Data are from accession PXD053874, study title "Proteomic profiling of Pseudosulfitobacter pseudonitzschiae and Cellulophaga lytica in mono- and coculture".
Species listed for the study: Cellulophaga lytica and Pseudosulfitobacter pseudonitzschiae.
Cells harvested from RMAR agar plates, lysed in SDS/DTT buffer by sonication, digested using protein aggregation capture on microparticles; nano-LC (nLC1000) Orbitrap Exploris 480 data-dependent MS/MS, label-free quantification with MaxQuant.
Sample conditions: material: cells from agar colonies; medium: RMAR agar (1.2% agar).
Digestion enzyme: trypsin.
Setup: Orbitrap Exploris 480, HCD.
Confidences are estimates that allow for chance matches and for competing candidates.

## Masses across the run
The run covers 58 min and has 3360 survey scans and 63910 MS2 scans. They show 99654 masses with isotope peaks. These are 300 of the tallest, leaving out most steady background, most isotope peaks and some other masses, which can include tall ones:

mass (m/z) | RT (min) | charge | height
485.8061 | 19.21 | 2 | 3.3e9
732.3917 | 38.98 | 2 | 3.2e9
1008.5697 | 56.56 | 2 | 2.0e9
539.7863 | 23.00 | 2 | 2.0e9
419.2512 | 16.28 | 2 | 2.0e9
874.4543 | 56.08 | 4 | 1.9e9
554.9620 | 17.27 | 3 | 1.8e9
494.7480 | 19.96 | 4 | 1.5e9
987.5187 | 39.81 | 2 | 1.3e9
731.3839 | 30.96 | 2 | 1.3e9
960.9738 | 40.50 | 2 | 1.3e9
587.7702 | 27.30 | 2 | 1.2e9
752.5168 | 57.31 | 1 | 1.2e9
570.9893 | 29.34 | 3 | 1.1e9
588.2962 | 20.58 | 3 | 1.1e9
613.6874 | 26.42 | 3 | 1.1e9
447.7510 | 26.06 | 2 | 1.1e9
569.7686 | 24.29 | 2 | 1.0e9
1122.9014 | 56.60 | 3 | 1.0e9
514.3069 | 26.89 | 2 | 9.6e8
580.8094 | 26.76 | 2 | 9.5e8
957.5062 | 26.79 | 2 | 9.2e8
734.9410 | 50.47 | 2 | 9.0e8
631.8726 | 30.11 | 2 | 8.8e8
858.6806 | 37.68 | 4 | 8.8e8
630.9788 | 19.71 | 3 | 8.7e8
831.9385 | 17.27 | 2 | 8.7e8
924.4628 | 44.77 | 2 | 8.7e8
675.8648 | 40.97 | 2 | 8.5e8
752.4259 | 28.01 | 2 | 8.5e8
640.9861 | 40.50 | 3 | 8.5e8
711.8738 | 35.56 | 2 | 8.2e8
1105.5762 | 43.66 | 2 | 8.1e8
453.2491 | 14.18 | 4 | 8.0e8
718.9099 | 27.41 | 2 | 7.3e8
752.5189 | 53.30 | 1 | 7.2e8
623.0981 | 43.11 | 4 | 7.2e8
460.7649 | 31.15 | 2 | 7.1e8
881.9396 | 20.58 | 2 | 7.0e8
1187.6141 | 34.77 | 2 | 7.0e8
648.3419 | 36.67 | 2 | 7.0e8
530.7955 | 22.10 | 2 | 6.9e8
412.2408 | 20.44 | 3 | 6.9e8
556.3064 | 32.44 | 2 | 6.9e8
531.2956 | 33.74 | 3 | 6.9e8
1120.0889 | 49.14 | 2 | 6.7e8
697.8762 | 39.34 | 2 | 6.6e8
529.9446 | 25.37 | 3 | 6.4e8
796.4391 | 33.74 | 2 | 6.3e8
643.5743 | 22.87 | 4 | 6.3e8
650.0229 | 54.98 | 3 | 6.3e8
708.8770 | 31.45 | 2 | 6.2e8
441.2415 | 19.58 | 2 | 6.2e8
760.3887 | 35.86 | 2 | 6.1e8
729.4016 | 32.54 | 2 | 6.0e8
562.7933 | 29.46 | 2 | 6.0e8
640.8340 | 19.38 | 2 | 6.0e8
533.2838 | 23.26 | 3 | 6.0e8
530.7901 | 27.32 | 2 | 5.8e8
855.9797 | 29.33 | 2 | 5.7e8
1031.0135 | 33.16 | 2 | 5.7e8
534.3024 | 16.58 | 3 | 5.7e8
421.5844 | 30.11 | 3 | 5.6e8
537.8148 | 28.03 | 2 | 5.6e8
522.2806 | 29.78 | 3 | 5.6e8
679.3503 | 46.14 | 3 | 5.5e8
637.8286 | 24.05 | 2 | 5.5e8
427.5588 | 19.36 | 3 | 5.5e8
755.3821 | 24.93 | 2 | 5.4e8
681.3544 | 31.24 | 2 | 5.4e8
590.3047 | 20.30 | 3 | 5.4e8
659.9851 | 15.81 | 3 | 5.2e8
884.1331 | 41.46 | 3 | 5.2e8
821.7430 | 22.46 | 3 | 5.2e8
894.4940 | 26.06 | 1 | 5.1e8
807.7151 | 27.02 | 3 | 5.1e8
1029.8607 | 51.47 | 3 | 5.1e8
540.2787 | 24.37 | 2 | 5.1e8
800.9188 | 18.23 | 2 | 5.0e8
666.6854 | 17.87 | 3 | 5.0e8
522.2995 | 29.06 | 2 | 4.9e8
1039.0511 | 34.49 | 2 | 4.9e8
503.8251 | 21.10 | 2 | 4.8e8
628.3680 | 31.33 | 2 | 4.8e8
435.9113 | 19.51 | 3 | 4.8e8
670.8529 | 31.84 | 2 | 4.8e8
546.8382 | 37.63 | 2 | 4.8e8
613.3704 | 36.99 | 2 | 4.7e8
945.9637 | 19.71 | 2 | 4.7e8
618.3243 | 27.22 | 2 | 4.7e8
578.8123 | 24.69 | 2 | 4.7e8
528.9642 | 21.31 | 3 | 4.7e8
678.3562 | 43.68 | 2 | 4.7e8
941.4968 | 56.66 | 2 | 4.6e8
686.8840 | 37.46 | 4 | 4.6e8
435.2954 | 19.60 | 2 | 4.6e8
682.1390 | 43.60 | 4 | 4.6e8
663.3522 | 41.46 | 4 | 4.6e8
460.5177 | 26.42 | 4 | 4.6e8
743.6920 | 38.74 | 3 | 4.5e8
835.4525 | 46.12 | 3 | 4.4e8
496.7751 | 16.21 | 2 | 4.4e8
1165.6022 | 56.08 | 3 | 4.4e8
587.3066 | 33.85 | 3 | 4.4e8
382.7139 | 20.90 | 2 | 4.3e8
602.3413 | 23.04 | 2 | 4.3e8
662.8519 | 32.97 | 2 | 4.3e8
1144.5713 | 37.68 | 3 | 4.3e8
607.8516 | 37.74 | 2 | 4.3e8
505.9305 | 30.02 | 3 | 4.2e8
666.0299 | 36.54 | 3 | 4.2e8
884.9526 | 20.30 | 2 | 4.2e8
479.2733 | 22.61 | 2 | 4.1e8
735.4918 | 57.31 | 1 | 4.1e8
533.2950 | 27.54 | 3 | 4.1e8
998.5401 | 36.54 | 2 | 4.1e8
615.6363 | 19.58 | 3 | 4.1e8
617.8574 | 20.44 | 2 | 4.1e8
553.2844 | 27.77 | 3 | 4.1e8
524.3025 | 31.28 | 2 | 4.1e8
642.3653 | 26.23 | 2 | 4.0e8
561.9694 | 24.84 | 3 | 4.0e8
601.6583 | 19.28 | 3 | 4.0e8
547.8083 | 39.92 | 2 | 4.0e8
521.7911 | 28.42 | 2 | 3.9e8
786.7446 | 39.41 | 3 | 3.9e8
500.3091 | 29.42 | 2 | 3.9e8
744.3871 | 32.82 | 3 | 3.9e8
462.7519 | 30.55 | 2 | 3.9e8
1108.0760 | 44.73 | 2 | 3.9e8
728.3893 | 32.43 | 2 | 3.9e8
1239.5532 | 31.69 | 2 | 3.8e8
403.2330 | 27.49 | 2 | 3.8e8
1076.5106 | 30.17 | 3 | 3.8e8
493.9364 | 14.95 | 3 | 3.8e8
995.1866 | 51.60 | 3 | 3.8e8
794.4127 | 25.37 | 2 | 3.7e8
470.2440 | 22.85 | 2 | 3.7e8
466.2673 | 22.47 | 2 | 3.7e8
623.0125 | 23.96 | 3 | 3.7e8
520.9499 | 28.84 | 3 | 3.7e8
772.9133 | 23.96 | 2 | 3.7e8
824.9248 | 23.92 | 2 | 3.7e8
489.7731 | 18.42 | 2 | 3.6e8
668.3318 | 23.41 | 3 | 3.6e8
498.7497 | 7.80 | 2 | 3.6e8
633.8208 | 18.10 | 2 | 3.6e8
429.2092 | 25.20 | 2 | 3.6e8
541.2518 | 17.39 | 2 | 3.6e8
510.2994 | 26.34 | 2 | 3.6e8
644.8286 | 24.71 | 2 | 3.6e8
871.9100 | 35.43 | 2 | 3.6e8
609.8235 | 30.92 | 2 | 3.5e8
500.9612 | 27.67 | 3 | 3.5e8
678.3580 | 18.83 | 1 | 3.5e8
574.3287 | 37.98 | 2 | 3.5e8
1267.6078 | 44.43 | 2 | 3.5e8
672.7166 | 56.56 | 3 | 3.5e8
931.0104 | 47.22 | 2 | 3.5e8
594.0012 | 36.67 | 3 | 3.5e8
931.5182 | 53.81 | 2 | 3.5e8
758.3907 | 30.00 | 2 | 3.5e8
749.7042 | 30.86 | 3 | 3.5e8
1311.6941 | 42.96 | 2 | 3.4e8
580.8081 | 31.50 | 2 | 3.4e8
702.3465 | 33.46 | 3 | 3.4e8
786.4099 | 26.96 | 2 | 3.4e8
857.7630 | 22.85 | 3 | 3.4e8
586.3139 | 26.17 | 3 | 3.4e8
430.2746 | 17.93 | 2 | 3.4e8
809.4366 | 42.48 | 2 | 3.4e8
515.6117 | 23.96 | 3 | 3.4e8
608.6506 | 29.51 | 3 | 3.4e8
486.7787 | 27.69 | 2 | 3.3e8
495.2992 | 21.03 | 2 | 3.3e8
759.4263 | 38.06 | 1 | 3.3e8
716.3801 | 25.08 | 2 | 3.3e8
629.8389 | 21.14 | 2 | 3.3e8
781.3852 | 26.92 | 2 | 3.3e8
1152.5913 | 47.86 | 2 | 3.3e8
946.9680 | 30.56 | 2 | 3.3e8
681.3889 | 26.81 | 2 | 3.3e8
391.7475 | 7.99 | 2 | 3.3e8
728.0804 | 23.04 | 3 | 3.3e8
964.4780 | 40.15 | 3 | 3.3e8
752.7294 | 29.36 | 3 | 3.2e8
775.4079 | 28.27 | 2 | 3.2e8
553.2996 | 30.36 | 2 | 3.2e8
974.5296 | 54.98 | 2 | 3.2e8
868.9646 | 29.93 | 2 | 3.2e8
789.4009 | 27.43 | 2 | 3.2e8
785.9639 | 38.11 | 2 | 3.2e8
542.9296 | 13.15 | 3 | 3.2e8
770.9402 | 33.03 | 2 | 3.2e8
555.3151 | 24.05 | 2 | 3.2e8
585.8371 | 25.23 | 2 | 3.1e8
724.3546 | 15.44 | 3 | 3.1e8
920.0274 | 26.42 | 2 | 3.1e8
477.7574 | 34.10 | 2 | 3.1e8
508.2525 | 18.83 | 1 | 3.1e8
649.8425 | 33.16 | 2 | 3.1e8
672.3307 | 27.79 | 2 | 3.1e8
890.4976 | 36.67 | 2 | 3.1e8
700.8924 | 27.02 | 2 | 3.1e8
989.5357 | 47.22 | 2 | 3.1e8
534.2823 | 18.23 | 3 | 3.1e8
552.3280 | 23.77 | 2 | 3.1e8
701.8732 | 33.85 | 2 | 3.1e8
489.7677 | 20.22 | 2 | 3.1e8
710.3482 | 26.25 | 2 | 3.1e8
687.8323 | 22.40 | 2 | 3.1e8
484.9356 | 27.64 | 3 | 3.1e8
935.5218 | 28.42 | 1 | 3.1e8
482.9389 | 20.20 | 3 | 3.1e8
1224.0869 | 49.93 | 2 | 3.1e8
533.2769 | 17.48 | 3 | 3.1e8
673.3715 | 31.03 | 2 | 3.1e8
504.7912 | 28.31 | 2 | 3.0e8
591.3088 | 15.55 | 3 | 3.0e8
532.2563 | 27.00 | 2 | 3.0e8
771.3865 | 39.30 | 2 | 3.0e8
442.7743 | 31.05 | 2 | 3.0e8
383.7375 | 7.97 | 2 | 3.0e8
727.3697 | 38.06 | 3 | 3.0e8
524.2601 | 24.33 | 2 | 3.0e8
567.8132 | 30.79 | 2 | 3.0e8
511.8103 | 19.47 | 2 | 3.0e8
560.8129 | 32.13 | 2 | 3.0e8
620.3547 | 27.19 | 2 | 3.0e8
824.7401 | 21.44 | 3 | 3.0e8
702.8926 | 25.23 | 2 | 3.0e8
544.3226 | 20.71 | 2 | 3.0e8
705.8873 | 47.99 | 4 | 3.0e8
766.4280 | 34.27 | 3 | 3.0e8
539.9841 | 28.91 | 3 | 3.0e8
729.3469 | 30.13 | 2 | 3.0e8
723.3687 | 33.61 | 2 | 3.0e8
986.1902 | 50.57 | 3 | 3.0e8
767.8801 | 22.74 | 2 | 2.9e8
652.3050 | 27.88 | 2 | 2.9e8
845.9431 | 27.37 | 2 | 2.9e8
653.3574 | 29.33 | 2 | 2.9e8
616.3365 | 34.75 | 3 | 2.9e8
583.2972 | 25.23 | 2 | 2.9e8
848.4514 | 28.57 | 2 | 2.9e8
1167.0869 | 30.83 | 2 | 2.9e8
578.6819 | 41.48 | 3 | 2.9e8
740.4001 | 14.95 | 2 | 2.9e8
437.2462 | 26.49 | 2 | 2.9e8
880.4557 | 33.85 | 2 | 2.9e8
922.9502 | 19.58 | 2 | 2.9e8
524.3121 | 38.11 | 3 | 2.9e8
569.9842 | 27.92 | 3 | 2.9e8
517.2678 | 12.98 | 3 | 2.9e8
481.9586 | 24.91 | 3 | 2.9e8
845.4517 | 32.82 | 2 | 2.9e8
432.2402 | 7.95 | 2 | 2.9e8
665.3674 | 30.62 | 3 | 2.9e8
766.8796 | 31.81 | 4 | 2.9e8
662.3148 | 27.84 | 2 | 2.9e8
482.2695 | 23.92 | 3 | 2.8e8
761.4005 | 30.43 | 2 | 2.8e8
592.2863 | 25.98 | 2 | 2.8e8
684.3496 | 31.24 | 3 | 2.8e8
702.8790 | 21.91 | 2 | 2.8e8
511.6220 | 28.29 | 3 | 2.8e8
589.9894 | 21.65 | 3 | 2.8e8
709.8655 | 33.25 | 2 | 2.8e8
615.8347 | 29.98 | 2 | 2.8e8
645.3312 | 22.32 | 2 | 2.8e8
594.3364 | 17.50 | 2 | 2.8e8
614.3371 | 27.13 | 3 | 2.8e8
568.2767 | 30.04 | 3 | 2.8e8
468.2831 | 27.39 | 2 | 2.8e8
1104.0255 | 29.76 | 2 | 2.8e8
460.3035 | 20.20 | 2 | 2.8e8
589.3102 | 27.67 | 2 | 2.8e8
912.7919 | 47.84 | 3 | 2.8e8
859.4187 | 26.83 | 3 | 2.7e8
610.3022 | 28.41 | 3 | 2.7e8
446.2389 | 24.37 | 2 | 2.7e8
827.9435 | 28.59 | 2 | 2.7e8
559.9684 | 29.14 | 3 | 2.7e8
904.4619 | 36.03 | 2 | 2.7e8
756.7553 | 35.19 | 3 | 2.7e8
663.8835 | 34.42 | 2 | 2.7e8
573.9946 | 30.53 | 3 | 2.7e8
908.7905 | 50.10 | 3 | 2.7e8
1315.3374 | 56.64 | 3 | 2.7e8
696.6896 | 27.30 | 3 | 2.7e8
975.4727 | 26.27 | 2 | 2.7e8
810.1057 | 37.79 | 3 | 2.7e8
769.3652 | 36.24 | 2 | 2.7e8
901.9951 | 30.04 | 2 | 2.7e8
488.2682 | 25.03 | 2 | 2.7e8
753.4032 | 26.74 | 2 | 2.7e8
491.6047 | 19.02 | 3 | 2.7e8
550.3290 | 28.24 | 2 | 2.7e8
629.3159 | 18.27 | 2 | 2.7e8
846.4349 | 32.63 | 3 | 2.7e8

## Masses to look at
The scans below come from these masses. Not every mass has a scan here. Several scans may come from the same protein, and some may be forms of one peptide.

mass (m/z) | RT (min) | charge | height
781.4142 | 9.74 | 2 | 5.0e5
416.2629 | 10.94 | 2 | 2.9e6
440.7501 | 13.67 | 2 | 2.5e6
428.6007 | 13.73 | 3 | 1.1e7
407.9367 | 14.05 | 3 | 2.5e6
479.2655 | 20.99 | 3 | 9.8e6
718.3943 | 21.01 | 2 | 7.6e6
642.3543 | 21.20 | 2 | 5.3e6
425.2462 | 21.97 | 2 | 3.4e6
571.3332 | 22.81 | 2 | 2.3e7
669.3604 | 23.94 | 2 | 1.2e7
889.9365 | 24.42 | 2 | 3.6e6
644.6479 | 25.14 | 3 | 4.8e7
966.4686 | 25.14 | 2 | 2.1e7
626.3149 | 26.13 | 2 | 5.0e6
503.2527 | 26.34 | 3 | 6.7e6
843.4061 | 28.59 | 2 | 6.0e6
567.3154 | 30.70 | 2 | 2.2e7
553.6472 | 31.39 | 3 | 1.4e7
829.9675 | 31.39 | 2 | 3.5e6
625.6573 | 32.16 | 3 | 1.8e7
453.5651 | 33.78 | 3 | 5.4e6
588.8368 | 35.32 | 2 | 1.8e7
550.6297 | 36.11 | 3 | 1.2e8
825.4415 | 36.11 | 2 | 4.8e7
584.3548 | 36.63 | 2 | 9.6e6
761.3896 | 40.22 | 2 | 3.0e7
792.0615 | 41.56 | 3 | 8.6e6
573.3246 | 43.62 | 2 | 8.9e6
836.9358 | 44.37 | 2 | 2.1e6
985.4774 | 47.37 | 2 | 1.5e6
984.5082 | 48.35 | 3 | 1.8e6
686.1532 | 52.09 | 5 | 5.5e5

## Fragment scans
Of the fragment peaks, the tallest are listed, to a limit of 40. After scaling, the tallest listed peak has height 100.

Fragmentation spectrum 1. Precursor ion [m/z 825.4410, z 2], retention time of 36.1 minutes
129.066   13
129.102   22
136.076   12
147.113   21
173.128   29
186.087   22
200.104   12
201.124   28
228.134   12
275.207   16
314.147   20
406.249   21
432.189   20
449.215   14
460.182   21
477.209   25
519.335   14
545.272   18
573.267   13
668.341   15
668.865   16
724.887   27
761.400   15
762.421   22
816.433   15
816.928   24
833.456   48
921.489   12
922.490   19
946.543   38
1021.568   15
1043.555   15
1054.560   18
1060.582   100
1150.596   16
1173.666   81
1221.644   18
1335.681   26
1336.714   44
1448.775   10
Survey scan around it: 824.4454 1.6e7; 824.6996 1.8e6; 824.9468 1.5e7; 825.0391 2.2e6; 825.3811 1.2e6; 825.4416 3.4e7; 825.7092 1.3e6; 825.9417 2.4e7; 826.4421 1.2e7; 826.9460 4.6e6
What each peak is: b2 at 129.066, y1-H2O at 129.102, Y immonium at 136.076, y1 at 147.113, internal AN at 186.087, b3 at 200.104, internal LN at 228.134, y2 at 275.207, b4 at 314.147, y3 at 406.249, a5 at 449.215, b5-NH3 at 460.182, b5 at 477.209, y4 at 519.335, b6-NH3 at 573.267, y11 2+ at 668.865, y13 2+ at 761.400, y6 at 762.421, prec-H2O 2+ at 816.433, prec-NH3 2+ at 816.928, y7 at 833.456, y8 at 946.543, y9-NH3 at 1043.555, y9 at 1060.582, y10 at 1173.666, y11 at 1336.714
Candidate: GAANYLNLANEIMKK
Certainty: near certain
Source protein: Cobyrinic acid ac-diamide synthase (Celly_0247, F0RH44)

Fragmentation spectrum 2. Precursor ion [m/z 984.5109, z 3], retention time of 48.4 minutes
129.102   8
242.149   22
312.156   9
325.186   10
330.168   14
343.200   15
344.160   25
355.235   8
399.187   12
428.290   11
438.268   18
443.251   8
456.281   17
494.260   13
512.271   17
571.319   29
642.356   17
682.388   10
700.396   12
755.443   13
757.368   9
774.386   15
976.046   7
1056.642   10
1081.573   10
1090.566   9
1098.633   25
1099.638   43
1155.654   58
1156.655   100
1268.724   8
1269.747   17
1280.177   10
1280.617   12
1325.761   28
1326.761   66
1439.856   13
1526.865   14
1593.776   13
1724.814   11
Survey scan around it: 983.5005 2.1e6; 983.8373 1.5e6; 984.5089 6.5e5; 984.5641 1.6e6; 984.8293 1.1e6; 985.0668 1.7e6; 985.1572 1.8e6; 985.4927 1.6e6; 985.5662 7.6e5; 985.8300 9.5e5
What each peak is: no ion series assigned
Candidate: not identified
Several fragments fit a peptide of similar m/z: LSELSIGIGPFVIAPAVER, 2+, precursor 984.56. Ions: b3 at 330.168, b4 at 443.251, y5 at 571.319, y6 at 642.356, y7 at 755.443, y10 at 1098.633, y11 at 1155.654, y13 at 1325.761, b13 at 1326.761

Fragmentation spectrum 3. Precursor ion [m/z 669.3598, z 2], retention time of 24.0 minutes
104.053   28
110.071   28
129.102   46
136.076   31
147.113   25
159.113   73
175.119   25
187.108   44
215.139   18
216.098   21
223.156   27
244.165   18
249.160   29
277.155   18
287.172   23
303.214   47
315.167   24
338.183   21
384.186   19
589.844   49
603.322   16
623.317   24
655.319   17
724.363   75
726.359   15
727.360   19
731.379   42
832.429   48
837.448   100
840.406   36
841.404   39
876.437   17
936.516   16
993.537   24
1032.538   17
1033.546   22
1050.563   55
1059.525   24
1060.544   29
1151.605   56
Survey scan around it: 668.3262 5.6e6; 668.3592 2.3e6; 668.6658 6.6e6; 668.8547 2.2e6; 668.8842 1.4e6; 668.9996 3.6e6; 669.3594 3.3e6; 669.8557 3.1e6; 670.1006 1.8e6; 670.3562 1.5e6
What each peak is: y1-H2O at 129.102, y1 at 147.113, a2 at 159.113, b2 at 187.108, internal IT at 215.139, internal TGG at 216.098, internal VTGG at 315.167, b5-H2O at 384.186, y6 at 623.317, y7 at 724.363, y8 at 837.448, y9 at 936.516, y10 at 993.537, y11 at 1050.563, y12 at 1151.605
Candidate: SVTGGVITSNGFAK
Certainty: near certain
Source protein: Putative auto-transporter adhesin head GIN domain-containing protein (Celly_1314, F0RHA0)
Further peaks fit a co-eluting peptide: HIQFEANMSLTGANADKR, 3+, precursor 668.33. Ions: y1 at 175.119, y2 at 303.214, y5 at 603.322, b5 at 655.319, b6 at 726.359, y7 at 731.379, y8 at 832.429, b7 at 840.406, y10 at 1032.538

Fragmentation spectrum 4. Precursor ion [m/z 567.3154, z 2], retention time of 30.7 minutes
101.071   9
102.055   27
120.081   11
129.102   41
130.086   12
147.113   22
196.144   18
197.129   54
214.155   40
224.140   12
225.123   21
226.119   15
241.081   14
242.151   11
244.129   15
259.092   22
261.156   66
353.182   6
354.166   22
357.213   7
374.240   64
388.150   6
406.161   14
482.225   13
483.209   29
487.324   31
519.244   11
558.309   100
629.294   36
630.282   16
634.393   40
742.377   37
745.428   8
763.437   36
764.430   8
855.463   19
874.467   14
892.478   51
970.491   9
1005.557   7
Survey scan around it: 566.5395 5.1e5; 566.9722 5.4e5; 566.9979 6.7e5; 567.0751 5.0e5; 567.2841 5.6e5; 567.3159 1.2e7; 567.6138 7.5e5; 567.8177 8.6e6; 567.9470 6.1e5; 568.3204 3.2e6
What each peak is: a1 at 101.071, E immonium at 102.055, F immonium at 120.081, y1-H2O at 129.102, y1-NH3 at 130.086, y1 at 147.113, a2 at 214.155, b2-H2O at 224.140, b2-NH3 at 225.123, internal EE-H2O at 241.081, b2 at 242.151, y2-NH3 at 244.129, internal EE at 259.092, y2 at 261.156, b3-H2O at 353.182, b3-NH3 at 354.166, y3-NH3 at 357.213, y3 at 374.240, internal EEF-H2O at 388.150, internal EEF at 406.161, b4-H2O at 482.225, b4-NH3 at 483.209, y4 at 487.324, internal LEEF at 519.244, prec-H2O 2+ at 558.309, b5-H2O at 629.294, b5-NH3 at 630.282, y5 at 634.393, b6-H2O at 742.377, y6-H2O at 745.428, y6 at 763.437, b7-H2O at 855.463, y7-H2O at 874.467, y7 at 892.478, b8-NH3 at 970.491, y8 at 1005.557
Candidate: QLEEFILNK
Certainty: near certain
Source protein: 1-(5-phosphoribosyl)-5-[(5-phosphoribosylamino)methylideneamino] imidazole-4-carboxamide isomerase (hisA, F0RCN9)

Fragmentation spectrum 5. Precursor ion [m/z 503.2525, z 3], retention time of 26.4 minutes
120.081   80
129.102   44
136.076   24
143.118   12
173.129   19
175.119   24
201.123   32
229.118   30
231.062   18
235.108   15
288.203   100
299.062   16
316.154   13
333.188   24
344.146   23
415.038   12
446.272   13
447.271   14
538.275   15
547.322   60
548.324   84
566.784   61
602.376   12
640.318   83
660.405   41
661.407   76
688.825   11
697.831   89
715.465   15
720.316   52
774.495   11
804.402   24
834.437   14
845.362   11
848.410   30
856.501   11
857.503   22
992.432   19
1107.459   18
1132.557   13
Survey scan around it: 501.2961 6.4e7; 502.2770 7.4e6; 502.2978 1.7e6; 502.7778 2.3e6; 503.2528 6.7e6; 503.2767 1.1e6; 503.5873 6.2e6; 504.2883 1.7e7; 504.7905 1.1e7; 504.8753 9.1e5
What each peak is: F immonium at 120.081, y1 at 175.119, a2 at 201.123, b2 at 229.118, y2 at 288.203, y10 2+ at 538.275, y11 2+ at 566.784, y12 2+ at 640.318, y13-H2O 2+ at 688.825, y13 2+ at 697.831, y6 at 720.316, y7 at 848.410, y11 at 1132.557
Candidate: IDFGGGLKSDDDLR
Certainty: near certain
Source protein: 1-(5-phosphoribosyl)-5-[(5-phosphoribosylamino)methylideneamino] imidazole-4-carboxamide isomerase (hisA, F0RCN9)
Further peaks fit a co-eluting peptide: DDIITIGTR, 2+, precursor 502.28. Ions: b2 at 231.062, y3 at 333.188, b3 at 344.146, y4 at 446.272, y5 at 547.322, y6 at 660.405

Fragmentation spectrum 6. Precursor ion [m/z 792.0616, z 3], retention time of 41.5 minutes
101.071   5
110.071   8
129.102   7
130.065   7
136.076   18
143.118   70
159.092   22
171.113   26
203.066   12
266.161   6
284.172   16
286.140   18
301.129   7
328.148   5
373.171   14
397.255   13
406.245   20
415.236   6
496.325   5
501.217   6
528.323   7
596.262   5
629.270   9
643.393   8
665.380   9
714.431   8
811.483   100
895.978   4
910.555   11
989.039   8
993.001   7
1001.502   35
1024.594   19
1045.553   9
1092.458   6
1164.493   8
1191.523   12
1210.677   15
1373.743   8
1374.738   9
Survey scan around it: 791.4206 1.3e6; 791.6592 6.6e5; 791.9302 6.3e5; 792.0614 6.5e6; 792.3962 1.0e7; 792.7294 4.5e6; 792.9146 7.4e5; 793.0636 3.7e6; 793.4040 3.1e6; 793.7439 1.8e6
What each peak is: no ion series assigned
Candidate: unidentified

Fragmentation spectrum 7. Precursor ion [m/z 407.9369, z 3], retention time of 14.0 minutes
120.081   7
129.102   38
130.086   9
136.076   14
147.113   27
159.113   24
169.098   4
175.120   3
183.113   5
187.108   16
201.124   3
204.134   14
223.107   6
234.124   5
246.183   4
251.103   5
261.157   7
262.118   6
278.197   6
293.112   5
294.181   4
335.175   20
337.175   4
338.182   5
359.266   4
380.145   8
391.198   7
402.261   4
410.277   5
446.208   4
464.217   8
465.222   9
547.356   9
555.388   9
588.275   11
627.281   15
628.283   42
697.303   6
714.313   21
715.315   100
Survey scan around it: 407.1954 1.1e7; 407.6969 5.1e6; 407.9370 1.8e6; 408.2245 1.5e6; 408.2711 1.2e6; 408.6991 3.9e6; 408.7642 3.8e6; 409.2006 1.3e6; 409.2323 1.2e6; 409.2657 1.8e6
What each peak is: y1-H2O at 129.102, y1-NH3 at 130.086, y1 at 147.113, y2 at 246.183, y5 2+ at 278.197, y3 at 359.266, prec-NH3 3+ at 402.261, b4 at 410.277, y10 2+ at 547.356, y5 at 555.388
Candidate: KPAIKEPVIVK
Certainty: near certain
Source protein: N-acetylmuramoyl-L-alanine amidase (Celly_2602, F0R9S4)

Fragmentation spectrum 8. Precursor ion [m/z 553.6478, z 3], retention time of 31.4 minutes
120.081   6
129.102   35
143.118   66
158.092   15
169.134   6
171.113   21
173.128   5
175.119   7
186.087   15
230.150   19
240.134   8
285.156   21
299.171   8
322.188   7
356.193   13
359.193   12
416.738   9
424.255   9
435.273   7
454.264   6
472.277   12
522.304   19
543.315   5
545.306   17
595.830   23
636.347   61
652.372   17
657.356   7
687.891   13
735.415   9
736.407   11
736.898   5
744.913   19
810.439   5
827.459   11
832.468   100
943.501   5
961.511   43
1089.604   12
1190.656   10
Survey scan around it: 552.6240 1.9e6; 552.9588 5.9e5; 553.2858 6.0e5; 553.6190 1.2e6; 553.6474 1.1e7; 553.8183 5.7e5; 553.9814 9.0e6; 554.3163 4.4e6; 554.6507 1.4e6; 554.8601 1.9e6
What each peak is: F immonium at 120.081, a2 at 143.118, y1-NH3 at 158.092, b2 at 171.113, y1 at 175.119, internal NA at 186.087, internal TK at 230.150, b3 at 285.156, internal LNA at 299.171, y2 at 322.188, b4 at 356.193, internal TKE at 359.193, y7 2+ at 416.738, y3 at 435.273, internal KEPV at 454.264, internal LTKE at 472.277, y4 at 522.304, y9 2+ at 545.306, y10 2+ at 595.830, y5 at 636.347, y11 2+ at 652.372, y12 2+ at 687.891, y6 at 735.415, y13 2+ at 744.913, b8-NH3 at 810.439, b8 at 827.459, y7 at 832.468, y8-H2O at 943.501, y8 at 961.511, y9 at 1089.604, y10 at 1190.656
Candidate: GLNALTKEPVNSLFR
Certainty: near certain
Source protein: N-acetylmuramoyl-L-alanine amidase (Celly_2602, F0R9S4)

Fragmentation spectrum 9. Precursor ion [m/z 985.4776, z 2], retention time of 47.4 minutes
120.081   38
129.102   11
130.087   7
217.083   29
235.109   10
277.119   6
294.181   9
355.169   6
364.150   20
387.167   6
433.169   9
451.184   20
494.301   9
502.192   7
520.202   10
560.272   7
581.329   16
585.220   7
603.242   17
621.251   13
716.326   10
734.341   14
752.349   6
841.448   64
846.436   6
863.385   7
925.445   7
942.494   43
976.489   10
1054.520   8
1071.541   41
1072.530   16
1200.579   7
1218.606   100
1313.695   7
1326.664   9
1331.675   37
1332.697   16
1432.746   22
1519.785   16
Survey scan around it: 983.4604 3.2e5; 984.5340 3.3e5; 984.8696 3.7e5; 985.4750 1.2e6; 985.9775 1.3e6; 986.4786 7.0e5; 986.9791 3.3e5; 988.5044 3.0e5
What each peak is: no ion series assigned
Candidate: unknown

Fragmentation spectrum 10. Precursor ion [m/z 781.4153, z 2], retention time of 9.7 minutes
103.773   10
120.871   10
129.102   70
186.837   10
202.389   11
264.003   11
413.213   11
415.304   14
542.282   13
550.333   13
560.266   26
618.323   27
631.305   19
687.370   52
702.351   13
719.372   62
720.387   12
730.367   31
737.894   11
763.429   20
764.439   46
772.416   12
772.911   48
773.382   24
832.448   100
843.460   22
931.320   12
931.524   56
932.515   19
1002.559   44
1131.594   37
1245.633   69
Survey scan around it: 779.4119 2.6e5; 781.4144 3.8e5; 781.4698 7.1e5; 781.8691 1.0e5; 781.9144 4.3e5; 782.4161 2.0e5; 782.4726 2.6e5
What each peak is: y1-H2O at 129.102, b4-H2O at 413.213, b5 at 560.266, y6 at 618.323, b6 at 631.305, y13 2+ at 687.370, y7-NH3 at 702.351, y7 at 719.372, b7 at 730.367, y14 2+ at 737.894, prec-H2O 2+ at 772.416, prec-NH3 2+ at 772.911, y8 at 832.448, b8 at 843.460, y9 at 931.524, y10 at 1002.559, y11 at 1131.594, y12 at 1245.633
Candidate: STKNEAVITGANTQK
Certainty: near certain
Source protein: Putative auto-transporter adhesin head GIN domain-containing protein (Celly_1314, F0RHA0)

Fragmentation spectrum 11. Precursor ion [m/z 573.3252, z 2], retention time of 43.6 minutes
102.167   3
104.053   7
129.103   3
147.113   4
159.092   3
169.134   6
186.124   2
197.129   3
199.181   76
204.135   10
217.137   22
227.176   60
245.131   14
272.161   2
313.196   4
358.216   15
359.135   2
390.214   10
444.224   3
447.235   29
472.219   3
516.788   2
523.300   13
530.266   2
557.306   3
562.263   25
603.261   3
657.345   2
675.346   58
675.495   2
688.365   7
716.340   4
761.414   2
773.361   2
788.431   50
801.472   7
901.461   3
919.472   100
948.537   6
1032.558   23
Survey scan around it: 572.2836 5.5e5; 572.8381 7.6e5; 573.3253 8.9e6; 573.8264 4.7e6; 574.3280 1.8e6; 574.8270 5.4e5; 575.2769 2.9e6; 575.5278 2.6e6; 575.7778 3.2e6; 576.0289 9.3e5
What each peak is: no ion series assigned
Candidate: unidentified

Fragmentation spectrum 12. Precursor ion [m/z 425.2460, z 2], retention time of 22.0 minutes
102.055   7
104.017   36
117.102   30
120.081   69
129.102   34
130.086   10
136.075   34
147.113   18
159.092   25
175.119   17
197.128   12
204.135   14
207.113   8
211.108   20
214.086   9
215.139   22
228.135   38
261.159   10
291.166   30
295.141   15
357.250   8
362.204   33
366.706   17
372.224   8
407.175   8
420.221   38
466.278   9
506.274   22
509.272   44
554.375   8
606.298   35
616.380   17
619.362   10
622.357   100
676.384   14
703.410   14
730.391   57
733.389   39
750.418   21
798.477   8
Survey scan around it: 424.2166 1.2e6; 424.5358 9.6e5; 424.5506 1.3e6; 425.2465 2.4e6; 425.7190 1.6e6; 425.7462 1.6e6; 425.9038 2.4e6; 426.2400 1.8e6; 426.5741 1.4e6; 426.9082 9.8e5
What each peak is: F immonium at 120.081, y1-H2O at 129.102, y1-NH3 at 130.086, y1 at 147.113, y2 at 204.135, b2-NH3 at 211.108, b2 at 228.135, internal LF at 261.159, y3 at 291.166, y4 at 362.204, y7-H2O 2+ at 366.706, y5 at 509.272, y6 at 622.357, y7-NH3 at 733.389, y7 at 750.418
Candidate: VQLFASGK
Certainty: near certain
Source protein: N-acetylmuramoyl-L-alanine amidase (Celly_2602, F0R9S4)

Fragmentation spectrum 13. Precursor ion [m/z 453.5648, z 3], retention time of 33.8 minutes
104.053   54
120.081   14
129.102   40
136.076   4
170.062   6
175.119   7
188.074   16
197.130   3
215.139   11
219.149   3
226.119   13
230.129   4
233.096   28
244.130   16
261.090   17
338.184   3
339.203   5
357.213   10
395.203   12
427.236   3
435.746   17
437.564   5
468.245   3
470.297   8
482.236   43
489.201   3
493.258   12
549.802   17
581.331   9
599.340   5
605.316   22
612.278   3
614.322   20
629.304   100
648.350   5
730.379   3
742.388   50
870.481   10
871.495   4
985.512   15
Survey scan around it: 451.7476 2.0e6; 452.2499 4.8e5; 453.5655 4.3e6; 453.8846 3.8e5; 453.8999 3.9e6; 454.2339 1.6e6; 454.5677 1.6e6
What each peak is: M immonium at 104.053, F immonium at 120.081, Y immonium at 136.076, y1 at 175.119, a2 at 233.096, internal DK at 244.130, b2 at 261.090, y2 at 338.184, internal LDK at 357.213, y3 at 395.203, y7-NH3 2+ at 427.236, y7 2+ at 435.746, internal LDKI at 470.297, y4 at 482.236, b4 at 489.201, y8 2+ at 493.258, y9 2+ at 549.802, y10-H2O 2+ at 605.316, y5-NH3 at 612.278, y10 2+ at 614.322, y5 at 629.304, b6 at 730.379, y6 at 742.388, y7 at 870.481, y8 at 985.512
Candidate: MELDKIFSGYR
Certainty: near certain
Source protein: Putative auto-transporter adhesin head GIN domain-containing protein (Celly_1314, F0RHA0)

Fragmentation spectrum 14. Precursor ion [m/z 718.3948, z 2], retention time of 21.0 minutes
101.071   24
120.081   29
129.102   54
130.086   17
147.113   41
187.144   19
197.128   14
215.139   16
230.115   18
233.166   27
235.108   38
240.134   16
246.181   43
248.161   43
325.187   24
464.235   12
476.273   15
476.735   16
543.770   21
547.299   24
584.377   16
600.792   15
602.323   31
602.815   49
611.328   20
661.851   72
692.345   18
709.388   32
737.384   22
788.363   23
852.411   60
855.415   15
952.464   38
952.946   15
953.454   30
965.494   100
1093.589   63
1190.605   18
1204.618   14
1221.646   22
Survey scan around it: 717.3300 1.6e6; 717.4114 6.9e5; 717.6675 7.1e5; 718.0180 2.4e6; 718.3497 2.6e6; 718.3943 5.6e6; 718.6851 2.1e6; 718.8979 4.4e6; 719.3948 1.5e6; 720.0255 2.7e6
What each peak is: Q immonium at 101.071, F immonium at 120.081, y1-H2O at 129.102, y1-NH3 at 130.086, y1 at 147.113, a2 at 187.144, b2-H2O at 197.128, b2 at 215.139, internal TQ at 230.115, y2 at 246.181, b3-H2O at 325.187, y4 at 476.273, y9 2+ at 547.299, b5 at 584.377, y10-H2O 2+ at 602.323, y10-NH3 2+ at 602.815, y10 2+ at 611.328, y11 2+ at 661.851, prec-H2O 2+ at 709.388, y6 at 737.384, y7 at 852.411, y8 at 965.494, y9 at 1093.589, b10 at 1190.605, y10-NH3 at 1204.618, y10 at 1221.646
Candidate: ITQKLDNFTEVK
Certainty: near certain
Source protein: Putative auto-transporter adhesin head GIN domain-containing protein (Celly_1314, F0RHA0)

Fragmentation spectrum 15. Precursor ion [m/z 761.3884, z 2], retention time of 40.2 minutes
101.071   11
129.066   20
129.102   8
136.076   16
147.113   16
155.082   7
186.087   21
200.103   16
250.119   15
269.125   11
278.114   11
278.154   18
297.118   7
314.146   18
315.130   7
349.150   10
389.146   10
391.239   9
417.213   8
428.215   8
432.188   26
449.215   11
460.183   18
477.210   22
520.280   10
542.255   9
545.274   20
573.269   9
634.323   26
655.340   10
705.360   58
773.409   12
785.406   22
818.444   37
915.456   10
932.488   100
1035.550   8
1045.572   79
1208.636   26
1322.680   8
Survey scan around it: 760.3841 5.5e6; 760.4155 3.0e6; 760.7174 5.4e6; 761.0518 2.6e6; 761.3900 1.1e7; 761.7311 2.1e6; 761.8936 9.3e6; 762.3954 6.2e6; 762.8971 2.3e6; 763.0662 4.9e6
Relative to scan 1, the neutral mass is about 128.11 Da lighter. Shared peaks include scan 1's b2, b3, b4, b5 and y1. Moved by the same mass: scan 1's y4 to 391.239 (y3 here), y6 to 634.323 (y5 here), y7 to 705.360 (y6 here), y8 to 818.444 (y7 here), y9 to 932.488 (y8 here).
What each peak is: a2 at 101.071, b2 at 129.066, y1-H2O at 129.102, Y immonium at 136.076, y1 at 147.113, internal AN at 186.087, b3 at 200.103, internal NY-CO at 250.119, internal NY at 278.114, y2 at 278.154, b4-NH3 at 297.118, b4 at 314.146, internal ANE at 315.130, internal ANY at 349.150, y3 at 391.239, internal LANE at 428.215, a5 at 449.215, b5-NH3 at 460.183, b5 at 477.210, y4 at 520.280, b6-NH3 at 573.269, y5 at 634.323, y6 at 705.360, y7 at 818.444, y8-NH3 at 915.456, y8 at 932.488, y9 at 1045.572, y10 at 1208.636, y11 at 1322.680
Candidate: GAANYLNLANEIMK
Certainty: very likely
Source protein: Cobyrinic acid ac-diamide synthase (Celly_0247, F0RH44)

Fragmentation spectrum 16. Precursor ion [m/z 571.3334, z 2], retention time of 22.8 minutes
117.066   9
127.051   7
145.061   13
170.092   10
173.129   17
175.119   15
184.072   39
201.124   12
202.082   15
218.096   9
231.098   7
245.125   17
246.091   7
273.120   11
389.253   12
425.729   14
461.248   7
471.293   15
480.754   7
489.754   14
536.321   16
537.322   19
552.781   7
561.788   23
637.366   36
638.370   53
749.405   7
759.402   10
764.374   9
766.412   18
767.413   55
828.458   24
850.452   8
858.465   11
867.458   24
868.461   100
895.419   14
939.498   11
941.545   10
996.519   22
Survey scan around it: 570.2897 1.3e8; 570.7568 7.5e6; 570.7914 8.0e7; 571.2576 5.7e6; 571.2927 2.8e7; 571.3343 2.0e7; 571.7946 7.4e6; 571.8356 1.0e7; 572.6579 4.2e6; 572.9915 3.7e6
What each peak is: y7 at 759.402, y8 at 858.465
Candidate: VAIVNNDGVLK
Certainty: toss-up
Source protein: Putative auto-transporter adhesin head GIN domain-containing protein (Celly_1314, F0RHA0), if the peptide is right
Further peaks fit a co-eluting peptide: GSGATETFTIR, 2+, precursor 570.29. Ions: b2 at 145.061, y1 at 175.119, b3 at 202.082, b4 at 273.120, y3 at 389.253, y4 at 536.321, y5 at 637.366, y6 at 766.412, y7 at 867.458

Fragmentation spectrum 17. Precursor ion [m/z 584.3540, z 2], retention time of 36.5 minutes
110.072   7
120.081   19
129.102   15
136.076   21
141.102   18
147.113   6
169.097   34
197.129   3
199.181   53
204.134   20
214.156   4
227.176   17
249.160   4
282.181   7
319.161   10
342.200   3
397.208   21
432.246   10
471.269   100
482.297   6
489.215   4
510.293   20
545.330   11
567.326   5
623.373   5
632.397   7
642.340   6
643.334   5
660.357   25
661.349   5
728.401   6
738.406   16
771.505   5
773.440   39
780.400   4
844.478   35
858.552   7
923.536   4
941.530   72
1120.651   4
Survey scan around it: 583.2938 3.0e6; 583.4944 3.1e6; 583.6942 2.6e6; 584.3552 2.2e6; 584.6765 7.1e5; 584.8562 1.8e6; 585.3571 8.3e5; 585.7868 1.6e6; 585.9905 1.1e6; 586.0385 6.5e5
What each peak is: y1-H2O at 129.102, internal PA-CO at 141.102, y1 at 147.113, internal PA at 169.097, a2 at 199.181, y2 at 204.134, b2 at 227.176, internal IPA at 282.181, y3 at 319.161, internal IDI at 342.200, internal PAID at 397.208, y4 at 432.246, y9 2+ at 471.269, internal PAIDI at 510.293, y5 at 545.330, b6 at 623.373, y6-H2O at 642.340, y6-NH3 at 643.334, y6 at 660.357, y7 at 773.440, y8 at 844.478, y9 at 941.530
Candidate: IIPAIDIIDGK
Certainty: near certain
Source protein: 1-(5-phosphoribosyl)-5-[(5-phosphoribosylamino)methylideneamino] imidazole-4-carboxamide isomerase (hisA, F0RCN9)

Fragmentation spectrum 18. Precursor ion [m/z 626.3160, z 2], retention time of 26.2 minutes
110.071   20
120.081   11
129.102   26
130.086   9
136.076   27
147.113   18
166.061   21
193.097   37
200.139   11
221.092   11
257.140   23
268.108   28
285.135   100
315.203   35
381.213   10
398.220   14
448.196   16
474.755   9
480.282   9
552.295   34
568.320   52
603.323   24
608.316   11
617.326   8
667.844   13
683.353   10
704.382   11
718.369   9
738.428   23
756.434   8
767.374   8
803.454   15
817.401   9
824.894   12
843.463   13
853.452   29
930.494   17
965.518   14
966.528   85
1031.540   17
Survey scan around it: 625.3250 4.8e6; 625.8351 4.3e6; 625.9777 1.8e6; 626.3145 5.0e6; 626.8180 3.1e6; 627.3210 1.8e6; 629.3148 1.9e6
What each peak is: y1-H2O at 129.102, y1-NH3 at 130.086, Y immonium at 136.076, y1 at 147.113, a2 at 193.097, b2 at 221.092, y3 at 381.213, y4 at 480.282, y6 at 756.434, y7 at 843.463, y8 at 930.494, y9 at 1031.540
Candidate: GYTSSYIVAYK
Certainty: near certain
Source protein: N-acetylmuramoyl-L-alanine amidase (Celly_2602, F0R9S4)
Further peaks fit a co-eluting peptide: FHLDGIPPAQR, 2+, precursor 625.84. Ions: b2 at 285.135, b3 at 398.220, y5 at 568.320, b6 at 683.353, y7 at 738.428, y8 at 853.452

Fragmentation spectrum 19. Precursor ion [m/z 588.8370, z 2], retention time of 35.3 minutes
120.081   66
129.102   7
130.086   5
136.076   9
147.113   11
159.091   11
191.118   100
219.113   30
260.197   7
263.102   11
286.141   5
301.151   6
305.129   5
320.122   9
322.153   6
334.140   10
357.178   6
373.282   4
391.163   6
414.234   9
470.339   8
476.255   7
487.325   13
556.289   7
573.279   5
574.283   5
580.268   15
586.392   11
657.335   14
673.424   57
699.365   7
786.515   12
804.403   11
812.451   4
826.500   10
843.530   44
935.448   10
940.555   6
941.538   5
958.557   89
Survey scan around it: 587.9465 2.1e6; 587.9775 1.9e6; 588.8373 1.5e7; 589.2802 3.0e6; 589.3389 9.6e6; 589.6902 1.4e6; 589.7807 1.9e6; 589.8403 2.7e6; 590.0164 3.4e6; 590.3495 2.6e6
What each peak is: F immonium at 120.081, y1-H2O at 129.102, y1-NH3 at 130.086, y1 at 147.113, a2 at 191.118, b2 at 219.113, y2 at 260.197, internal FD at 263.102, internal DGL at 286.141, internal SVN at 301.151, internal FDG at 320.122, b3 at 334.140, y3 at 373.282, b4 at 391.163, internal LSVN at 414.234, y4 at 487.325, y5 at 586.392, y6 at 673.424, y7 at 786.515, y8-NH3 at 826.500, y8 at 843.530, y9-H2O at 940.555, y9-NH3 at 941.538, y9 at 958.557
Candidate: AFDGLSVNLIK
Certainty: near certain
Source protein: Putative auto-transporter adhesin head GIN domain-containing protein (Celly_1314, F0RHA0)

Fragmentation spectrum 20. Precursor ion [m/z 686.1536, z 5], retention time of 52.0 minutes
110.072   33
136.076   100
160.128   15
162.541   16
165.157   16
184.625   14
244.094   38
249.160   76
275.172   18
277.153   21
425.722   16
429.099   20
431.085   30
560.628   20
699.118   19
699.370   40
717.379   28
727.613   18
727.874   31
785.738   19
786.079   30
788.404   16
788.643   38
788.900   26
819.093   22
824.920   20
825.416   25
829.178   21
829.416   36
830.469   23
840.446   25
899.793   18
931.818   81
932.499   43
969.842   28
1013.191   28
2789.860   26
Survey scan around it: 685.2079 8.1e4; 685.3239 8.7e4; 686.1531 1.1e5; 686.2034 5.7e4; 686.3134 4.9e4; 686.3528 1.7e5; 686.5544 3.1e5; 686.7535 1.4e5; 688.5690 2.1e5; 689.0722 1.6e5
What each peak is: H immonium at 110.072, Y immonium at 136.076, internal NE at 244.094, a2 at 249.160, y3 at 275.172, b2 at 277.153, y15 3+ at 560.628, y7-H2O at 699.370, y7 at 717.379, y21 3+ at 785.738, y21 3+ 13C at 786.079, y8 at 830.469, y15 2+ at 840.446, y25 3+ at 931.818, y26 3+ at 969.842, b26 3+ at 1013.191
Candidate: IYNENPLEVAKEFEAHGIEYLHLVDLDGAK
Certainty: very likely
Source protein: 1-(5-phosphoribosyl)-5-[(5-phosphoribosylamino)methylideneamino] imidazole-4-carboxamide isomerase (hisA, F0RCN9)

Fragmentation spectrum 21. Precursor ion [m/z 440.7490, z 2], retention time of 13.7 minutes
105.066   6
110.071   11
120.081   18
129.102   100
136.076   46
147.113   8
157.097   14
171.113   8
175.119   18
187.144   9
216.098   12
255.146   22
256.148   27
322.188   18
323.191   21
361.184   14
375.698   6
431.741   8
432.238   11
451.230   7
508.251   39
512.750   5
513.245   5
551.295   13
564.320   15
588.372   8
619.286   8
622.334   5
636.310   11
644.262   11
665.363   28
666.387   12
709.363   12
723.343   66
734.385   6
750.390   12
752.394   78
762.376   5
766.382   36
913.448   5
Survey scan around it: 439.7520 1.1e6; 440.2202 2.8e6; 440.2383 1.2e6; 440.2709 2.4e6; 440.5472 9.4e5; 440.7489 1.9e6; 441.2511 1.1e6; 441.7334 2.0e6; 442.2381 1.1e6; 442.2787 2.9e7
What each peak is: F immonium at 120.081, y1 at 175.119, y2 at 322.188, prec-H2O 2+ at 431.741, prec-NH3 2+ at 432.238, y3 at 451.230, y4 at 564.320, y5 at 665.363, y6-H2O at 734.385, y6 at 752.394
Candidate: KSTIEFR
Certainty: near certain
Source protein: N-acetylmuramoyl-L-alanine amidase (Celly_2602, F0R9S4)
Further peaks fit a co-eluting peptide: GVSQFGER, 2+, precursor 440.22. Ions: b2 at 157.097, y3 at 361.184, y4 at 508.251, y5 at 636.310, y6 at 723.343

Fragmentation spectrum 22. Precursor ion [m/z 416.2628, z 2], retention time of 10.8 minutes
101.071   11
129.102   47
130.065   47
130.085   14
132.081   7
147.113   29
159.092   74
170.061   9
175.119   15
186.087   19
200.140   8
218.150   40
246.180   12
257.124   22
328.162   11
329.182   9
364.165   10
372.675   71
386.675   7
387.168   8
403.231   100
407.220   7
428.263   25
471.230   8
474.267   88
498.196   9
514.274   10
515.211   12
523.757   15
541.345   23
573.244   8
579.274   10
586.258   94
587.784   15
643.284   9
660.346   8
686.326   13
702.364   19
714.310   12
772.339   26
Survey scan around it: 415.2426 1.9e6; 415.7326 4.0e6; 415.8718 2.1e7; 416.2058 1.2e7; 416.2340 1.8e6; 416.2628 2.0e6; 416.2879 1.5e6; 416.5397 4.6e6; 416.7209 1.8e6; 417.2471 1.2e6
What each peak is: no ion series assigned
Candidate: no peptide assigned
Several fragments fit a peptide of similar m/z: AQRDDWAGQAK, 3+, precursor 415.87. Ions: y1 at 147.113, y2 at 218.150, y4 at 403.231, b4 at 471.230, y5 at 474.267, b5 at 586.258, y6 at 660.346, b6 at 772.339

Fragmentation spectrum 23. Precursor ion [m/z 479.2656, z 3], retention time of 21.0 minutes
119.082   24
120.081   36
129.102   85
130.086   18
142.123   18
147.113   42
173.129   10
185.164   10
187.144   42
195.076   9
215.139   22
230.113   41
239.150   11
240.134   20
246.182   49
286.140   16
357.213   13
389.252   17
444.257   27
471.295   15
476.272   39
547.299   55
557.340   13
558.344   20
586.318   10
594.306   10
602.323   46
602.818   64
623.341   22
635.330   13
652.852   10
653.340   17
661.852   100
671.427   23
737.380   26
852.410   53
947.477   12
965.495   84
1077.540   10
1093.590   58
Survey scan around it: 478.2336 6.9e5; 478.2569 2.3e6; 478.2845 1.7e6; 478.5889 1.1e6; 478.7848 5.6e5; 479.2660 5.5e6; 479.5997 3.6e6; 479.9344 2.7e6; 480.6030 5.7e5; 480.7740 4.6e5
The same neutral mass as scan 14, in a different charge state and at about the same time. The peaks in common include that scan's y2, y4, y6, y7, y8, y9, y9 2+ and y11 2+.
What each peak is: F immonium at 120.081, y1-H2O at 129.102, y1-NH3 at 130.086, y1 at 147.113, a2 at 187.144, b2 at 215.139, internal TQ at 230.113, y2 at 246.182, y3-H2O at 357.213, b4 at 471.295, y4 at 476.272, y9 2+ at 547.299, y10-H2O 2+ at 602.323, y10-NH3 2+ at 602.818, y5 at 623.341, y11-H2O 2+ at 652.852, y11-NH3 2+ at 653.340, y11 2+ at 661.852, y6 at 737.380, y7 at 852.410, y8-H2O at 947.477, y8 at 965.495, y9 at 1093.590
Candidate: ITQKLDNFTEVK
Certainty: near certain
Source protein: Putative auto-transporter adhesin head GIN domain-containing protein (Celly_1314, F0RHA0)

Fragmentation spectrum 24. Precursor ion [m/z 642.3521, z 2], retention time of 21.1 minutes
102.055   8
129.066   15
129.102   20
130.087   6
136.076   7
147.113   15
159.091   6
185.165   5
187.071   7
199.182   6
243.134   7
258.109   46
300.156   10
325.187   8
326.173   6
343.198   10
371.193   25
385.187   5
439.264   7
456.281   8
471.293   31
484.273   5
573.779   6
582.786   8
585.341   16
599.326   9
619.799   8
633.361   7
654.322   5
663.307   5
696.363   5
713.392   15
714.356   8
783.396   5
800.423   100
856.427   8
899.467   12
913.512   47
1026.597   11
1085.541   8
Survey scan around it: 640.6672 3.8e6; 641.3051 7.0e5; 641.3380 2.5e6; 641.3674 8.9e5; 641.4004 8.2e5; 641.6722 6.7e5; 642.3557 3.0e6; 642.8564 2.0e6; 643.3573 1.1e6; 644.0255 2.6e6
What each peak is: E immonium at 102.055, b2 at 129.066, y1-H2O at 129.102, y1-NH3 at 130.087, y1 at 147.113, internal GE at 187.071, internal EL at 243.134, b3 at 258.109, internal GEL at 300.156, internal PNI at 325.187, a4 at 343.198, b4 at 371.193, a5 at 456.281, y4 at 471.293, b5 at 484.273, y5 at 585.341, y6-NH3 at 696.363, y6 at 713.392, y7-NH3 at 783.396, y7 at 800.423, y8 at 913.512, y9 at 1026.597
Candidate: AGELLSQNPNIK
Certainty: near certain
Source protein: N-acetylmuramoyl-L-alanine amidase (Celly_2602, F0R9S4)

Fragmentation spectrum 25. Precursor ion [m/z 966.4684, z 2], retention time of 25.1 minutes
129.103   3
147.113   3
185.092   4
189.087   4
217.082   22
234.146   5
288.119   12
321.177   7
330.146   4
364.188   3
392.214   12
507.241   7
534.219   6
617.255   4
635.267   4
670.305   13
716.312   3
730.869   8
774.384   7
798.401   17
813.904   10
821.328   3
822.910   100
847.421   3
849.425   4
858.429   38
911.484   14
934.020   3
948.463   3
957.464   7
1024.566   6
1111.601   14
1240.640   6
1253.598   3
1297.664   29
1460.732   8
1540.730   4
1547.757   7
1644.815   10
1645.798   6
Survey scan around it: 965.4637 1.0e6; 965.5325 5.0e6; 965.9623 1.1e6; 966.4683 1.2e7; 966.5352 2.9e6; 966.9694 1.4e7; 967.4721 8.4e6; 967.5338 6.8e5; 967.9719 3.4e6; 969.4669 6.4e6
What each peak is: y1-H2O at 129.103, y1 at 147.113, internal PS at 185.092, a2 at 189.087, b2 at 217.082, y2 at 234.146, b3 at 288.119, y3 at 321.177, y4 at 392.214, y5 at 507.241, internal PSYGE at 534.219, b6-H2O at 617.255, b6 at 635.267, y6 at 670.305, y13 2+ at 730.869, y14 2+ at 774.384, y7 at 798.401, y15-H2O 2+ at 813.904, b8 at 821.328, y15 2+ at 822.910, y16-H2O 2+ at 849.425, y16 2+ at 858.429, y8 at 911.484, prec-H2O 2+ at 957.464, y9 at 1024.566, y10 at 1111.601, y11 at 1240.640, y12 at 1297.664, y13 at 1460.732, b14 at 1540.730, y14 at 1547.757, y15 at 1644.815
Candidate: SEAPSYGESIIKYDASSK
Certainty: near certain
Source protein: Cobyrinic acid ac-diamide synthase (Celly_0247, F0RH44)

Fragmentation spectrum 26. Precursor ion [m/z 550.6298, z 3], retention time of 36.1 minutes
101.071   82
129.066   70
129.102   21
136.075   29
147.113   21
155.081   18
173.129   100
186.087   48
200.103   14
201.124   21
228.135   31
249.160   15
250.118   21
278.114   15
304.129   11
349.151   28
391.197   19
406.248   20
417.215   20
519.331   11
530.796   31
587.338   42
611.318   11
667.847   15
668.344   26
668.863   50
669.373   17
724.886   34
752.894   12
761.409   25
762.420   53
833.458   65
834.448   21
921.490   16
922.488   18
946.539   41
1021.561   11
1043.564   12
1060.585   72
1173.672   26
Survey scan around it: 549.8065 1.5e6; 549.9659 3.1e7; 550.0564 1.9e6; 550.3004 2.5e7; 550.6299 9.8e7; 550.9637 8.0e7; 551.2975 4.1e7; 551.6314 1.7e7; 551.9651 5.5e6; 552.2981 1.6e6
Same neutral mass as scan 1, in a different charge state and at about the same time. Recurring here: scan 1's y4, y6, y7, y8, y9, y10, y11 2+ and y13 2+.
What each peak is: a2 at 101.071, b2 at 129.066, y1-H2O at 129.102, Y immonium at 136.075, y1 at 147.113, internal AN at 186.087, b3 at 200.103, internal LN at 228.135, internal NY-CO at 250.118, internal NY at 278.114, internal ANY at 349.151, internal NYL at 391.197, y3 at 406.248, y4 at 519.331, y9 2+ at 530.796, y10 2+ at 587.338, y11 2+ at 668.863, y13-NH3 2+ at 752.894, y13 2+ at 761.409, y6 at 762.420, y7 at 833.458, y8 at 946.539, y9-NH3 at 1043.564, y9 at 1060.585, y10 at 1173.672
Candidate: GAANYLNLANEIMKK
Certainty: near certain
Source protein: Cobyrinic acid ac-diamide synthase (Celly_0247, F0RH44)

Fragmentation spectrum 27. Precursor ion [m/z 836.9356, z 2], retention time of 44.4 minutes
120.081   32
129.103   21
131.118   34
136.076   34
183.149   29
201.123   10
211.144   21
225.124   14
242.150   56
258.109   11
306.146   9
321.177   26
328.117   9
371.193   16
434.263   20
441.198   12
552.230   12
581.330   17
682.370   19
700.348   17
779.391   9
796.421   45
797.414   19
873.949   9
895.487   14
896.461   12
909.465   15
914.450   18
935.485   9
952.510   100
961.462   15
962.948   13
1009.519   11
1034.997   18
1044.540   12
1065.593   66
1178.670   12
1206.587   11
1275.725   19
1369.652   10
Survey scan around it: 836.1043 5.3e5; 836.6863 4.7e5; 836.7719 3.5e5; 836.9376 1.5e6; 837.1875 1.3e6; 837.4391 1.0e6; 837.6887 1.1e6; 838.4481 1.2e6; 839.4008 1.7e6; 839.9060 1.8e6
What each peak is: no ion series assigned
Candidate: not identified
Several fragments fit a peptide of similar m/z: IQEESLYYETLKHTGEFPIIGVNTFLSSK, 4+, precursor 836.69. Ions: b2 at 242.150, y3 at 321.177, b3 at 371.193, y4 at 434.263, y5 at 581.330, b6 at 700.348, y7 at 796.421, y8 at 895.487, y9 at 952.510, y10 at 1065.593, y11 at 1178.670, y12 at 1275.725, b11 at 1369.652

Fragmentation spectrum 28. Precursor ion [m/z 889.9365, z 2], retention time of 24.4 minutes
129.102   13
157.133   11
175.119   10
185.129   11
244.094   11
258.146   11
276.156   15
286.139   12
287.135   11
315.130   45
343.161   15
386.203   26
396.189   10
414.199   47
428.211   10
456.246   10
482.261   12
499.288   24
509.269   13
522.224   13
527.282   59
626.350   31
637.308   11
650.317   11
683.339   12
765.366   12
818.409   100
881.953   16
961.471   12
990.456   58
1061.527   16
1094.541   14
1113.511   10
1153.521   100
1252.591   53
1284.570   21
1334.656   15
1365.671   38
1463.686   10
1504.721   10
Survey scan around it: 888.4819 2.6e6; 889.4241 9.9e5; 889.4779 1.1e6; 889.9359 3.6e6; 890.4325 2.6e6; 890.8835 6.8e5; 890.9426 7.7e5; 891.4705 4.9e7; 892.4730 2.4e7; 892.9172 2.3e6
What each peak is: y1-H2O at 129.102, internal GGE at 244.094, y2-H2O at 258.146, y2 at 276.156, internal GEV at 286.139, a4 at 287.135, b4 at 315.130, internal GGEV at 343.161, a5 at 386.203, b5-H2O at 396.189, b5 at 414.199, a6 at 499.288, b6-H2O at 509.269, y4 at 522.224, b6 at 527.282, b7 at 626.350, y5 at 650.317, y12 2+ at 683.339, y7 at 818.409, b10 at 961.471, y9 at 990.456, y10 at 1153.521, y11 at 1252.591, y12 at 1365.671
Candidate: AGGEVLVYGDPAKMDEK
Certainty: near certain
Source protein: Putative auto-transporter adhesin head GIN domain-containing protein (Celly_1314, F0RHA0)

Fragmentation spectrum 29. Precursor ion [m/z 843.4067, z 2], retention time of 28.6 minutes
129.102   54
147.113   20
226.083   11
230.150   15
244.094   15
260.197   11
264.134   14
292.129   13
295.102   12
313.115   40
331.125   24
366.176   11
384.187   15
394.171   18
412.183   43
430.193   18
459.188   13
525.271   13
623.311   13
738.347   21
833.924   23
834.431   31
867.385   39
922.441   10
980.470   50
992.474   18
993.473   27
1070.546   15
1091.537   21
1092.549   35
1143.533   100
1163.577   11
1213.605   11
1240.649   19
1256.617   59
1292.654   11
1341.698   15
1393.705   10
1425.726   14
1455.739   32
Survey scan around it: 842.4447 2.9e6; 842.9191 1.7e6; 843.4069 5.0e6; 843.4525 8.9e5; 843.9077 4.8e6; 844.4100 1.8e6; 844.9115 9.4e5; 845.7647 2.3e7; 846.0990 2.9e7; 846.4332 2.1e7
What each peak is: y1-H2O at 129.102, y1 at 147.113, b2-H2O at 226.083, b2 at 244.094, internal YQ-CO at 264.134, internal YQ at 292.129, b3-H2O at 313.115, b3 at 331.125, b4-H2O at 412.183, b4 at 430.193, b5-H2O at 525.271, y5 at 623.311, y6 at 738.347, y7 at 867.385, y8 at 980.470, y9 at 1143.533, y10 at 1256.617
Candidate: ENSVIYLEDNYQAK
Certainty: near certain
Source protein: N-acetylmuramoyl-L-alanine amidase (Celly_2602, F0R9S4)

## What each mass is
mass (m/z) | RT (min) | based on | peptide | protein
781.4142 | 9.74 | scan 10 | STKNEAVITGANTQK | Putative auto-transporter adhesin head GIN domain-containing protein (F0RHA0)
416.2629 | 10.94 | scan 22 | unlabelled | -
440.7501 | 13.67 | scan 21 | KSTIEFR | N-acetylmuramoyl-L-alanine amidase (F0R9S4)
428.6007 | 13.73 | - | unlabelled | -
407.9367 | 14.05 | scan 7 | KPAIKEPVIVK | N-acetylmuramoyl-L-alanine amidase (F0R9S4)
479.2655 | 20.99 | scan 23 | ITQKLDNFTEVK | Putative auto-transporter adhesin head GIN domain-containing protein (F0RHA0)
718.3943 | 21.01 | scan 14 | ITQKLDNFTEVK | Putative auto-transporter adhesin head GIN domain-containing protein (F0RHA0)
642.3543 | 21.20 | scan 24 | AGELLSQNPNIK | N-acetylmuramoyl-L-alanine amidase (F0R9S4)
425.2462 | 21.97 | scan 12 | VQLFASGK | N-acetylmuramoyl-L-alanine amidase (F0R9S4)
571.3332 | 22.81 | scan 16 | VAIVNNDGVLK (uncertain) | Putative auto-transporter adhesin head GIN domain-containing protein (F0RHA0), if the peptide is right
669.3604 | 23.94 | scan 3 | SVTGGVITSNGFAK | Putative auto-transporter adhesin head GIN domain-containing protein (F0RHA0)
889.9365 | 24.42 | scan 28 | AGGEVLVYGDPAKMDEK | Putative auto-transporter adhesin head GIN domain-containing protein (F0RHA0)
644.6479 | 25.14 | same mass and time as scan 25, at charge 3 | SEAPSYGESIIKYDASSK | Cobyrinic acid ac-diamide synthase (F0RH44)
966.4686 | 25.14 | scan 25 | SEAPSYGESIIKYDASSK | Cobyrinic acid ac-diamide synthase (F0RH44)
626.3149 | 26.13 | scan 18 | GYTSSYIVAYK | N-acetylmuramoyl-L-alanine amidase (F0R9S4)
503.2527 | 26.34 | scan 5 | IDFGGGLKSDDDLR | hisA
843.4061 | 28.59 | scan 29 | ENSVIYLEDNYQAK | N-acetylmuramoyl-L-alanine amidase (F0R9S4)
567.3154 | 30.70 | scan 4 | QLEEFILNK | hisA
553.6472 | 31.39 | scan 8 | GLNALTKEPVNSLFR | N-acetylmuramoyl-L-alanine amidase (F0R9S4)
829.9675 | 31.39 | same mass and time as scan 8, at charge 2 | GLNALTKEPVNSLFR | N-acetylmuramoyl-L-alanine amidase (F0R9S4)
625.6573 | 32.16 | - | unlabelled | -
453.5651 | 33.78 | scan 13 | MELDKIFSGYR | Putative auto-transporter adhesin head GIN domain-containing protein (F0RHA0)
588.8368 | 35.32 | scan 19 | AFDGLSVNLIK | Putative auto-transporter adhesin head GIN domain-containing protein (F0RHA0)
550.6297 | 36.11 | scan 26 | GAANYLNLANEIMKK | Cobyrinic acid ac-diamide synthase (F0RH44)
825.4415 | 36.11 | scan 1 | GAANYLNLANEIMKK | Cobyrinic acid ac-diamide synthase (F0RH44)
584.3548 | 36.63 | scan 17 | IIPAIDIIDGK | hisA
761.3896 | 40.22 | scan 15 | GAANYLNLANEIMK | Cobyrinic acid ac-diamide synthase (F0RH44)
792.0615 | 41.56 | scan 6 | unlabelled | -
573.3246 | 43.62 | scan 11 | unlabelled | -
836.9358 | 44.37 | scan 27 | unlabelled | -
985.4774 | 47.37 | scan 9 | unlabelled | -
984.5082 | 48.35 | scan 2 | unlabelled | -
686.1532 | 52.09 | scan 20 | IYNENPLEVAKEFEAHGIEYLHLVDLDGAK | hisA

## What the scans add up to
- Scans 1, 15, 25 and 26: 3 peptides of Cobyrinic acid ac-diamide synthase (Celly_0247, F0RH44). These scans cover residues 220-252 of its 257 residues.
- Scans 3, 10, 13, 14, 19, 23 and 28: 6 peptides of Putative auto-transporter adhesin head GIN domain-containing protein (Celly_1314, F0RHA0). These scans cover residues 24-61, 75-85, 141-154 and 200-216 of its 226 residues. Scan 16 may belong here too.
- Scans 4, 5, 17 and 20: 4 peptides of 1-(5-phosphoribosyl)-5-[(5-phosphoribosylamino)methylideneamino] imidazole-4-carboxamide isomerase (hisA, F0RCN9). These scans cover residues 3-13, 27-56, 77-90 and 234-242 of its 242 residues.
- Scans 7, 8, 12, 18, 21, 24 and 29: 7 peptides of N-acetylmuramoyl-L-alanine amidase (Celly_2602, F0R9S4). These scans cover residues 76-87, 150-163, 309-319, 334-348, 359-373 and 396-406 of its 422 residues.